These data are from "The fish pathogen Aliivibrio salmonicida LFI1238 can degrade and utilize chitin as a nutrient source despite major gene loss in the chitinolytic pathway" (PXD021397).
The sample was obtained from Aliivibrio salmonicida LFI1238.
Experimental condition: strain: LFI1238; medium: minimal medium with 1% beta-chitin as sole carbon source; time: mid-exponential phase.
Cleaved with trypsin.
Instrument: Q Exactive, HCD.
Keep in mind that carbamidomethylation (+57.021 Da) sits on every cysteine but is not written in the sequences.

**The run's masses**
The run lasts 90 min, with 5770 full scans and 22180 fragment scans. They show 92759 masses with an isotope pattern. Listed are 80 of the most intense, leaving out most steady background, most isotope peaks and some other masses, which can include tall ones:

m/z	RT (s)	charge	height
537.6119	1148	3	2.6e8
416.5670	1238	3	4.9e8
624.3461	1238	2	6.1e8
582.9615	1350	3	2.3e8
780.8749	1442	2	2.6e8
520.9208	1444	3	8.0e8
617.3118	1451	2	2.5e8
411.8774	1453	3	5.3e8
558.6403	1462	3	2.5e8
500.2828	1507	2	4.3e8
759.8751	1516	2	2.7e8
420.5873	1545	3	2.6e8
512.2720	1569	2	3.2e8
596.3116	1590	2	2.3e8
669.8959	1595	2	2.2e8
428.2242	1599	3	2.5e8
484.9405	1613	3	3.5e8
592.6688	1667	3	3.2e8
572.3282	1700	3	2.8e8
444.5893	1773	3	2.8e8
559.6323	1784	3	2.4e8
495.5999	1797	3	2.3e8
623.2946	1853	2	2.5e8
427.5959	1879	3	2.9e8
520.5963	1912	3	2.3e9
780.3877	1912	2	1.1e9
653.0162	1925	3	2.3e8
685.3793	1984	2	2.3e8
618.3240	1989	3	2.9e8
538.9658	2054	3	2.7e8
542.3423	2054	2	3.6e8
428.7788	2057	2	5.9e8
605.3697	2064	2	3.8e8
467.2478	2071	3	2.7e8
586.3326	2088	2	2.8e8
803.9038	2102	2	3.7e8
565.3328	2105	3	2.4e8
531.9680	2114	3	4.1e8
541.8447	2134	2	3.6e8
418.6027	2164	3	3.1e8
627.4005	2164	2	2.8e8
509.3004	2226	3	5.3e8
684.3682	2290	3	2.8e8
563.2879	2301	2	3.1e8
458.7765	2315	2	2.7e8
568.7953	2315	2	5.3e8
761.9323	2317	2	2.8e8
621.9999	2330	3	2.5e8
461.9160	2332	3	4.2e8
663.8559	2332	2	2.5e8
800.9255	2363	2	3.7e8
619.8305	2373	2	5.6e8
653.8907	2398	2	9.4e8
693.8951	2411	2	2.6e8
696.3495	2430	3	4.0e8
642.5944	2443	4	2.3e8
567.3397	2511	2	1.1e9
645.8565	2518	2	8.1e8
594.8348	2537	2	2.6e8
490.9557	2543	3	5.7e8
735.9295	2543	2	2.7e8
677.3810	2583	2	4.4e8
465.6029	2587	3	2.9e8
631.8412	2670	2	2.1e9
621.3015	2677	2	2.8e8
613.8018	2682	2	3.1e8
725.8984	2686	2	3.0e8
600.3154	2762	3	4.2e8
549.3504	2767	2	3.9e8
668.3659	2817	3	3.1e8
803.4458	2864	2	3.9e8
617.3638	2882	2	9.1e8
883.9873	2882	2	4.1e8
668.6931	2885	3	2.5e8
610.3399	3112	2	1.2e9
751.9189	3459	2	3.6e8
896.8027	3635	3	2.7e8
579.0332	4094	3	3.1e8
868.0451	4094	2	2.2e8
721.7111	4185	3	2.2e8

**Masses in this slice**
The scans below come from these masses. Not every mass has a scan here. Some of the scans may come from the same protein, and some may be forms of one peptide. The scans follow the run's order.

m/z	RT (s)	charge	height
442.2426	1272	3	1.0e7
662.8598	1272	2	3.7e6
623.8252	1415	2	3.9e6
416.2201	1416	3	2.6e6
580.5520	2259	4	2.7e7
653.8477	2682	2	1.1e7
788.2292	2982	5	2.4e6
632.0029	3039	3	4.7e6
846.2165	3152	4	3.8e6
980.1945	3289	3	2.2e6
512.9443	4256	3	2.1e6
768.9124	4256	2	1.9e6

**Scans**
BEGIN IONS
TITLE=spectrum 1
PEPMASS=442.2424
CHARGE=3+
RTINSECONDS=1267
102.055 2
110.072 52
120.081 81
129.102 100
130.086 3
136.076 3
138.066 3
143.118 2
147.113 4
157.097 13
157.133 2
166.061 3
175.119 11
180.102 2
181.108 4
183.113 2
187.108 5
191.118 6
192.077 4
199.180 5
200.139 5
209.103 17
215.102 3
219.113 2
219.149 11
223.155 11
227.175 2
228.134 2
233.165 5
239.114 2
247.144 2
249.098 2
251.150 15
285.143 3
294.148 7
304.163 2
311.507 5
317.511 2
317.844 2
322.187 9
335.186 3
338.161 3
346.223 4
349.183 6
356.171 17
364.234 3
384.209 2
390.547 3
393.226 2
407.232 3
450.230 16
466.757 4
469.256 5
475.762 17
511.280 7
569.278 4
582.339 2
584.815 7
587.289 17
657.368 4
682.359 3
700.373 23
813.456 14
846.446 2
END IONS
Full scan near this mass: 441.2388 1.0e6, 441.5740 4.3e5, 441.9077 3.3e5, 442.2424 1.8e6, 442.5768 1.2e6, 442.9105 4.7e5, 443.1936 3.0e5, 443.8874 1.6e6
Best match: GVFAHLLHTSSR (confidence 99%)
Ion assignments: y1 +R (175.119); y3 +SS (349.183); y4 +T (450.230); y5 +H (587.289); y5^2 (294.148); y6 +L (700.373); y7 +L (813.456); y7^2 (407.232); y8^2 +H (475.762); y9^2 +A (511.280); y10^2 +F (584.815); b2 +GV (157.097); b3 +F (304.163); y5-18 (569.278); y5-18^2 (285.143); y6-18 (682.359); y8-18^2 (466.757); a2 (129.102); internal-AH-28 (181.108); internal-FA-28 (191.118); internal-LL-28 (199.180); internal-AH (209.103); internal-FA (219.113); internal-VF-28 (219.149); internal-HL-28 (223.155); internal-LL (227.175); internal-HT (239.114); internal-VF (247.144); internal-HL (251.150); internal-AHL (322.187); internal-FAH (356.171); internal-HLL (364.234); internal-FAHL (469.256); immonium H (110.072); immonium F (120.081)

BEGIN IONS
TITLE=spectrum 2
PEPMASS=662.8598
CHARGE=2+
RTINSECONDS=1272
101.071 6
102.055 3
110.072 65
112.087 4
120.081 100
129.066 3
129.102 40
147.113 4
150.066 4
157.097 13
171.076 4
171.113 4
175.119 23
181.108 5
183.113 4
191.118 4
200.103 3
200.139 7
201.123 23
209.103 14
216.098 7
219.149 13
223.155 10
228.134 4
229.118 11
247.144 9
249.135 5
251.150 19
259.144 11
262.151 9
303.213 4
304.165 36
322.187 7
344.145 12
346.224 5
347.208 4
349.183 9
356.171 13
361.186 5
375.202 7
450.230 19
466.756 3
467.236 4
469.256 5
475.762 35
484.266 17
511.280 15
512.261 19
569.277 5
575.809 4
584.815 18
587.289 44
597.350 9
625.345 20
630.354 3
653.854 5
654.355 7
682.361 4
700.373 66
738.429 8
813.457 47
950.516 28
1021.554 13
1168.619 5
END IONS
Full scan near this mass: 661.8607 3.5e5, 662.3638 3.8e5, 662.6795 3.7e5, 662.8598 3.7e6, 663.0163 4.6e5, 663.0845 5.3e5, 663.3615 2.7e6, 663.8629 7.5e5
Same neutral mass as scan 1, at another charge and at about the same time. Shared peaks include scan 1's y3, y4, y5, y6, y7, y8^2, y9^2 and y10^2.
Best match: GVFAHLLHTSSR (confidence 99%)
Ion assignments: y1 +R (175.119); y2 +S (262.151); y3 +S (349.183); y4 +T (450.230); y5 +H (587.289); y6 +L (700.373); y7 +L (813.457); y8 +H (950.516); y8^2 (475.762); y9 +A (1021.554); y9^2 (511.280); y10 +F (1168.619); y10^2 (584.815); b2 +GV (157.097); b3 +F (304.165); b4 +A (375.202); b5 +H (512.261); b6 +L (625.345); b7 +L (738.429); b11^2 (575.809); y5-18 (569.277); y6-18 (682.361); y8-18^2 (466.756); a2 (129.102); a4 (347.208); a5 (484.266); a6 (597.350); precursor-18^2 (653.854); internal-AH-28 (181.108); internal-AH (209.103); internal-VF-28 (219.149); internal-HL-28 (223.155); internal-VF (247.144); internal-HL (251.150); internal-AHL (322.187); internal-FAH (356.171); internal-FAHL (469.256); immonium H (110.072); immonium R-17 (112.087); immonium F (120.081); precursor-18^2+i (654.355)

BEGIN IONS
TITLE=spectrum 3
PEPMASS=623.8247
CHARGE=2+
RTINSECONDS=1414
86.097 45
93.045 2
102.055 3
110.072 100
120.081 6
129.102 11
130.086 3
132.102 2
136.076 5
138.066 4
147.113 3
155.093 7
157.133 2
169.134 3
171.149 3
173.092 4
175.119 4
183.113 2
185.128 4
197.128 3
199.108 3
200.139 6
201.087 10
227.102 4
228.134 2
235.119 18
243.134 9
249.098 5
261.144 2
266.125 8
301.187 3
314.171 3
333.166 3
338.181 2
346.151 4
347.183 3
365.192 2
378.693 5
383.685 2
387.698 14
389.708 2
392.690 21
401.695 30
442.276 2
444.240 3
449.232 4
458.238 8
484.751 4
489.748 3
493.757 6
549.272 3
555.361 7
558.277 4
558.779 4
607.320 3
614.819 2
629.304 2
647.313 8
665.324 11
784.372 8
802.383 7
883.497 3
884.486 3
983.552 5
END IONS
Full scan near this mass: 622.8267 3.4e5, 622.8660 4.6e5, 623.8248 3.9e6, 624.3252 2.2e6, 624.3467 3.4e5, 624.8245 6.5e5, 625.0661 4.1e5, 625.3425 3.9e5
Best match: HPETLSHIAEL (confidence 99%)
Ion assignments: y1 +L (132.102); y2 +E (261.144); b2 +HP (235.119); b6 (665.324); b6^2 (333.166); b7 +H (802.383); b7^2 (401.695); b8^2 +I (458.238); b9^2 +A (493.757); b10^2 +E (558.277); y2-18 (243.134); y3-18 (314.171); b3-18 (346.151); b6-18 (647.313); b7-18 (784.372); b7-18^2 (392.690); b8-18^2 (449.232); b9-18^2 (484.751); b10-18^2 (549.272); precursor-18^2 (614.819); internal-IA-28 (157.133); internal-AE-28 (173.092); internal-IA (185.128); internal-PE-28 (199.108); internal-AE (201.087); internal-PE (227.102); internal-LSH (338.181); immonium L/I (86.097); immonium E (102.055); immonium H (110.072); b10^2+i (558.779)

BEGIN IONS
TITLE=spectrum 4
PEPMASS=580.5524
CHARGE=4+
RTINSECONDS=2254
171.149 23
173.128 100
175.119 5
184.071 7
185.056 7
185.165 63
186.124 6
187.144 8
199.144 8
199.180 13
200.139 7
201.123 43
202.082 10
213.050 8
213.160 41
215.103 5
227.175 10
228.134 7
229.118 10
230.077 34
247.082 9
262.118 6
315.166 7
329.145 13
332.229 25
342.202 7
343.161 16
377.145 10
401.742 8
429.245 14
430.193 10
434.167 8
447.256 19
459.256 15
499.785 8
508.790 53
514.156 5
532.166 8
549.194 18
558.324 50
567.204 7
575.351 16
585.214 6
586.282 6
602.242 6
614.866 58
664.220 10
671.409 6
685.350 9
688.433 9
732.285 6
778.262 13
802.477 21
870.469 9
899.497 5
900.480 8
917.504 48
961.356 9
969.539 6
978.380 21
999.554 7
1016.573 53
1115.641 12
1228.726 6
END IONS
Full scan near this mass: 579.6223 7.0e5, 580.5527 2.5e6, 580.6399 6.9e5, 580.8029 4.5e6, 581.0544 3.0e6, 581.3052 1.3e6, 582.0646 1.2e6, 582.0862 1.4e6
Best match: unidentified

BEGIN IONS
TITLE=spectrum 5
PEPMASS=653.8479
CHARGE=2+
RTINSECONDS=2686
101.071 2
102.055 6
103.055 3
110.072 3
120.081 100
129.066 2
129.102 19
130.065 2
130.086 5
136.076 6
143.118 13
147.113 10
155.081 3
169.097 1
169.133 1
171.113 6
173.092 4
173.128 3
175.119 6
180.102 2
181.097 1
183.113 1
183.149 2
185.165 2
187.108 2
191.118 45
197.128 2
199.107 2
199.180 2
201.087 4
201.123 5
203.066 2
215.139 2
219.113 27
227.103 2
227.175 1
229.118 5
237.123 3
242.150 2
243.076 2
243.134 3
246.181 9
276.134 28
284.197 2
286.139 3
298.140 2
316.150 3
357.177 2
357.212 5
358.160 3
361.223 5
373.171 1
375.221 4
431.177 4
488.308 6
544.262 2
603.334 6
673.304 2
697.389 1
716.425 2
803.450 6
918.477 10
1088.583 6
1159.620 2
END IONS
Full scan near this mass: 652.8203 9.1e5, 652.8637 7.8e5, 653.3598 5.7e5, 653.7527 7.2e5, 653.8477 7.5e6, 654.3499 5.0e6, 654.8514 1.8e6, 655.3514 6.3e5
Best match: FAGLDSIDIEVK (confidence 99%)
Ion assignments: y1 +K (147.113); y2 +V (246.181); y3 +E (375.221); y4 +I (488.308); y5 +D (603.334); y7 +SI (803.450); y8 +D (918.477); y10 +GL (1088.583); y11 +A (1159.620); b2 +FA (219.113); b3 +G (276.134); y1-18 (129.102); y1-17 (130.086); y3-18 (357.212); a2 (191.118); internal-AG-28 (101.071); internal-AG (129.066); internal-GL-28 (143.118); internal-GL (171.113); internal-SI-28 (173.128); internal-SI-18 (183.113); internal-SI (201.123); internal-DS (203.066); internal-IE-28 (215.139); internal-LD (229.118); internal-AGL (242.150); internal-IE (243.134); internal-GLD (286.139); internal-LDS-18 (298.140); internal-LDS (316.150); internal-AGLD (357.177); internal-DIE (358.160); internal-GLDS (373.171); internal-DSID (431.177); immonium E (102.055); immonium F (120.081)

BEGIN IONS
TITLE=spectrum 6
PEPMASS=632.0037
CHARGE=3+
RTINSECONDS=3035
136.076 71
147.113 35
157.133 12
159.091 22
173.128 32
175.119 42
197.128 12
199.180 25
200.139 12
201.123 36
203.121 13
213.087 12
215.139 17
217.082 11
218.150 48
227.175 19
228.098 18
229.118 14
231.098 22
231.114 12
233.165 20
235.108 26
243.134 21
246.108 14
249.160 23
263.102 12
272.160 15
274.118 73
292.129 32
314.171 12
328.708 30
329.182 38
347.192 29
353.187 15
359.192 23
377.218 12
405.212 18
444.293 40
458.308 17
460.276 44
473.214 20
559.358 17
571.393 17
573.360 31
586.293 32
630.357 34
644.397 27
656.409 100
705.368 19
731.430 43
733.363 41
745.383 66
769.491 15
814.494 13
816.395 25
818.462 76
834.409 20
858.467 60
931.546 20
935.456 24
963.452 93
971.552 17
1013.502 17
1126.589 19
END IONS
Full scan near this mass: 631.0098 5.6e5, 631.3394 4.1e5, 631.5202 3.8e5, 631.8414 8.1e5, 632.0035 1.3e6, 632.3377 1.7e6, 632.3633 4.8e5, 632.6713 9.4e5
Best match: SNRDLFTELSSAIIEAK (confidence 99%)
Ion assignments: y1 +K (147.113); y2 +A (218.150); y3 +E (347.192); y4 +I (460.276); y5 +I (573.360); y6 +A (644.397); y7 +S (731.430); y8 +S (818.462); y9 +L (931.546); b4 (473.214); b5 +L (586.293); b6 +F (733.363); b7 +T (834.409); b8 +E (963.452); y2-18 (200.139); y2-17 (201.123); y3-18 (329.182); b7-18 (816.395); a6 (705.368); a8 (935.456); internal-SSA-18 (228.098); internal-SSA (246.108); internal-SAI (272.160); internal-IEA (314.171); internal-LSSA (359.192)

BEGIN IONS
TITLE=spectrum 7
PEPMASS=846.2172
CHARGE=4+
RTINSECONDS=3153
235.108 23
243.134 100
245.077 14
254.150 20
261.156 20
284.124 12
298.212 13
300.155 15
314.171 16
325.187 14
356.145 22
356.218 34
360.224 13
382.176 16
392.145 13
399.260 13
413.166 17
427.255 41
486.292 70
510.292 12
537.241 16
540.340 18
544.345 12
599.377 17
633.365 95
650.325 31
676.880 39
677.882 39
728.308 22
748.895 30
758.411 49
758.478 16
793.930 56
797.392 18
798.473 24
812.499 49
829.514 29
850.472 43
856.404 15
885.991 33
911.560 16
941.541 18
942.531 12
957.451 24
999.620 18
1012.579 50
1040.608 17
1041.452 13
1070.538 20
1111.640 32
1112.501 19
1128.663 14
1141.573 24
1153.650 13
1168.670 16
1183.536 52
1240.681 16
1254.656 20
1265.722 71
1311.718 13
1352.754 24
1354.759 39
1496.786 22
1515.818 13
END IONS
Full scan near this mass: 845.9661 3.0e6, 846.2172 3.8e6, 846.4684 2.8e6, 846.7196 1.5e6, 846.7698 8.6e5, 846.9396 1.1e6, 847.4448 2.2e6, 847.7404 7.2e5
Best match: IEIALTKPADTVEDLALAYSPGVAEPVREIAK with an M+2 precursor (confidence 99%)
Ion assignments: y7 (812.499); y8 +E (941.541); y9 +A (1012.579); y10 +V (1111.640); y11 +G (1168.670); y12 +P (1265.722); y12^2 (633.365); y13 +S (1352.754); y13^2 (676.880); y14 +Y (1515.818); y14^2 (758.411); y15^2 +A (793.930); y16^2 +L (850.472); y17^2 +A (885.991); y18^2 +L (942.531); b2 +IE (243.134); b3 +I (356.218); b4 +A (427.255); b5 +L (540.340); b11 (1153.650); b14 +VED (1496.786); b14^2 (748.895); a4 (399.260); internal-AY (235.108); internal-ED (245.077); internal-PGV (254.150); internal-PAD (284.124); internal-IAL (298.212); internal-DLA (300.155); internal-EIA (314.171); internal-PGVA (325.187)

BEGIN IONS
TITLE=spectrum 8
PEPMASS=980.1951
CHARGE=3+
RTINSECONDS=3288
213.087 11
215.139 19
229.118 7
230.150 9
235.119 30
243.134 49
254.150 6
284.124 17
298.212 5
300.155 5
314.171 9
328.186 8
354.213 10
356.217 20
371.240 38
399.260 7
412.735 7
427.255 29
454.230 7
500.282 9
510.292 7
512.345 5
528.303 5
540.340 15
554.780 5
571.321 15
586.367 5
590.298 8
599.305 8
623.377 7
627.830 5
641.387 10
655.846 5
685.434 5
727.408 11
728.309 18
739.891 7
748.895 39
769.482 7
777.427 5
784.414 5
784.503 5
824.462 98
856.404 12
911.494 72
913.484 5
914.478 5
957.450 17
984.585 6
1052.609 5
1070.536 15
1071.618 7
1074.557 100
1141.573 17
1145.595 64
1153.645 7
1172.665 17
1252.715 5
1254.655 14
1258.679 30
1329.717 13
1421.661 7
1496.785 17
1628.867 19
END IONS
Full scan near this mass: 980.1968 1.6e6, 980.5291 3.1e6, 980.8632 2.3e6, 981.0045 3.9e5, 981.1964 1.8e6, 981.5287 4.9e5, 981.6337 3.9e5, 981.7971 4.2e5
Best match: IEIALTKPADTVEDLALAYSPGVAEPVR (confidence 99%)
Ion assignments: y3 +PVR (371.240); y4 +E (500.282); y5 +A (571.321); y7 +GV (727.408); y8 +P (824.462); y8^2 (412.735); y9 +S (911.494); y10 +Y (1074.557); y11 +A (1145.595); y12 +L (1258.679); y13 +A (1329.717); b2 +IE (243.134); b3 +I (356.217); b4 +A (427.255); b5 +L (540.340); b6 +T (641.387); b7 +K (769.482); b11 (1153.645); b12 +V (1252.715); b14 +ED (1496.785); b14^2 (748.895); y3-17 (354.213); b6-18 (623.377); b14-18^2 (739.891); a2 (215.139); a4 (399.260); a5 (512.345); internal-VE (229.118); internal-TK (230.150); internal-PGV (254.150); internal-PAD (284.124); internal-IAL (298.212); internal-DLA (300.155); internal-EIA (314.171); internal-PGVAE (454.230)

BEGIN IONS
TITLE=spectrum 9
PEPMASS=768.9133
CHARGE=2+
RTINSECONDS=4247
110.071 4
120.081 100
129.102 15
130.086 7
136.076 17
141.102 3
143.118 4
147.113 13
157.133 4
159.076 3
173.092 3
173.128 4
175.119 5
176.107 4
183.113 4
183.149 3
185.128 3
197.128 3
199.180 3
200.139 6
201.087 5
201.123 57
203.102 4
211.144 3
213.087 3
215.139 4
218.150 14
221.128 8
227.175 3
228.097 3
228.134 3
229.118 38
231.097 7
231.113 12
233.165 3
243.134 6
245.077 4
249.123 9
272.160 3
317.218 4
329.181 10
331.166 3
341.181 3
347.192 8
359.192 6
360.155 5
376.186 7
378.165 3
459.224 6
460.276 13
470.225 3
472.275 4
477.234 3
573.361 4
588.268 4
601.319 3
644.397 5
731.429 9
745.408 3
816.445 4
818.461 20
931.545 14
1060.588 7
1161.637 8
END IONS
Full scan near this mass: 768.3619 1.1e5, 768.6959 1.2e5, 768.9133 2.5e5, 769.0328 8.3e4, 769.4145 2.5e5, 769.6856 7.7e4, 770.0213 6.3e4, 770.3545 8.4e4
Relative to scan 6, this peptide measures about 357.18 Da lighter. The peaks in common include scan 6's y2, y3, y4, y5, y6, y7, y8 and y9. Shifted by that mass: scan 6's b5 to 229.118 (b2 here), b6 to 376.186 (b3 here), b7 to 477.234 (b4 here).
Best match: DLFTELSSAIIEAK (confidence 99%)
Ion assignments: y1 +K (147.113); y2 +A (218.150); y3 +E (347.192); y4 +I (460.276); y5 +I (573.361); y6 +A (644.397); y7 +S (731.429); y8 +S (818.461); y9 +L (931.545); y10 +E (1060.588); y11 +T (1161.637); b2 +DL (229.118); b3 +F (376.186); b4 +T (477.234); y1-18 (129.102); y1-17 (130.086); y2-18 (200.139); y3-18 (329.181); b4-18 (459.224); b5-18 (588.268); a2 (201.123); internal-AI-28 (157.133); internal-SA (159.076); internal-EA-28 (173.092); internal-AI (185.128); internal-II-28 (199.180); internal-EA (201.087); internal-TE-28 (203.102); internal-TE-18 (213.087); internal-EL-28 (215.139); internal-FT-28 (221.128); internal-II (227.175); internal-TE (231.097); internal-FT-18 (231.113); internal-EL (243.134); internal-FT (249.123); internal-SAI (272.160); internal-LSSA (359.192); internal-FTE-18 (360.155); internal-FTE (378.165); immonium F (120.081)

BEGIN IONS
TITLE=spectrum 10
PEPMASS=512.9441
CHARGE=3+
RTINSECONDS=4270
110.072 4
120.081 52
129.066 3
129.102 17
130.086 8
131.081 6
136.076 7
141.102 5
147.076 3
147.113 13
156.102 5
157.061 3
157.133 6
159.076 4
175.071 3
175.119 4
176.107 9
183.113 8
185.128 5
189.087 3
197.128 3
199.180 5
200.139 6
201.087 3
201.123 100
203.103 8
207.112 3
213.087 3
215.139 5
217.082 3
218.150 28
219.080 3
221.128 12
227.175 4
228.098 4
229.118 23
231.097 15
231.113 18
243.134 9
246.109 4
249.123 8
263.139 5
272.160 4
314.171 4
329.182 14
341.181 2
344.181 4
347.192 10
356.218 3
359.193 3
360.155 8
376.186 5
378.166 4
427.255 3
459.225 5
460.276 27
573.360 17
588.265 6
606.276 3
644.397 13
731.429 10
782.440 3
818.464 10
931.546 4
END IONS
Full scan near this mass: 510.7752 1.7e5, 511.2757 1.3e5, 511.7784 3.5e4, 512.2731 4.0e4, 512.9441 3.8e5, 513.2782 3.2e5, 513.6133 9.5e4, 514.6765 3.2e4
Same neutral mass as scan 9, at another charge and at about the same time. Recurring here: that scan's y2, y3, y4, y5, y6, y7, y8 and y9.
Best match: DLFTELSSAIIEAK (confidence 99%)
Ion assignments: y1 +K (147.113); y2 +A (218.150); y3 +E (347.192); y4 +I (460.276); y5 +I (573.360); y6 +A (644.397); y7 +S (731.429); y8 +S (818.464); y9 +L (931.546); b2 +DL (229.118); b3 +F (376.186); b5 +TE (606.276); y1-18 (129.102); y1-17 (130.086); y2-18 (200.139); y3-18 (329.182); b4-18 (459.225); b5-18 (588.265); a2 (201.123); internal-SA-28 (131.081); internal-SS-28 (147.076); internal-SS-18 (157.061); internal-AI-28 (157.133); internal-SA (159.076); internal-SS (175.071); internal-AI (185.128); internal-II-28 (199.180); internal-EA (201.087); internal-TE-28 (203.103); internal-TE-18 (213.087); internal-EL-28 (215.139); internal-FT-28 (221.128); internal-II (227.175); internal-SSA-18 (228.098); internal-TE (231.097); internal-FT-18 (231.113); internal-EL (243.134); internal-SSA (246.109); internal-FT (249.123); internal-SAI (272.160); internal-IEA (314.171); internal-TEL (344.181); internal-IIE (356.218); internal-LSSA (359.193); internal-FTE-18 (360.155); internal-FTE (378.166); internal-AIIE (427.255); immonium F (120.081)

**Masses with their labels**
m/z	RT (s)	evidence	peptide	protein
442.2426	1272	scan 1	GVFAHLLHTSSR	DNA-binding protein, putative phage protein (B6EME6)
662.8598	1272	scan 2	GVFAHLLHTSSR	DNA-binding protein, putative phage protein (B6EME6)
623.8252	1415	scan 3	HPETLSHIAEL	DNA-binding protein, putative phage protein (B6EME6)
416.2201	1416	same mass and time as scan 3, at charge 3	HPETLSHIAEL	DNA-binding protein, putative phage protein (B6EME6)
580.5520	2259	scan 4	no label	-
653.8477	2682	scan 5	FAGLDSIDIEVK	maeB
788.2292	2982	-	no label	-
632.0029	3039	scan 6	SNRDLFTELSSAIIEAK	DNA-binding protein, putative phage protein (B6EME6)
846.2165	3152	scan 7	IEIALTKPADTVEDLALAYSPGVAEPVREIAK with an M+2 precursor	maeB
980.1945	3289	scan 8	IEIALTKPADTVEDLALAYSPGVAEPVR	maeB
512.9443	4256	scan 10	DLFTELSSAIIEAK	DNA-binding protein, putative phage protein (B6EME6)
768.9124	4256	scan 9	DLFTELSSAIIEAK	DNA-binding protein, putative phage protein (B6EME6)

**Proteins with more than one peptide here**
- Scans 1, 2, 3, 6, 9 and 10: 4 peptides of DNA-binding protein, putative phage protein (VSAL_I1645, B6EME6). These scans cover residues 2-18, 57-68 and 94-104 of its 104 residues.
- Scans 5, 7 and 8: 3 peptides of NADP-dependent malic enzyme (maeB, B6EMM5). These scans cover residues 21-52 and 101-112 of its 415 residues.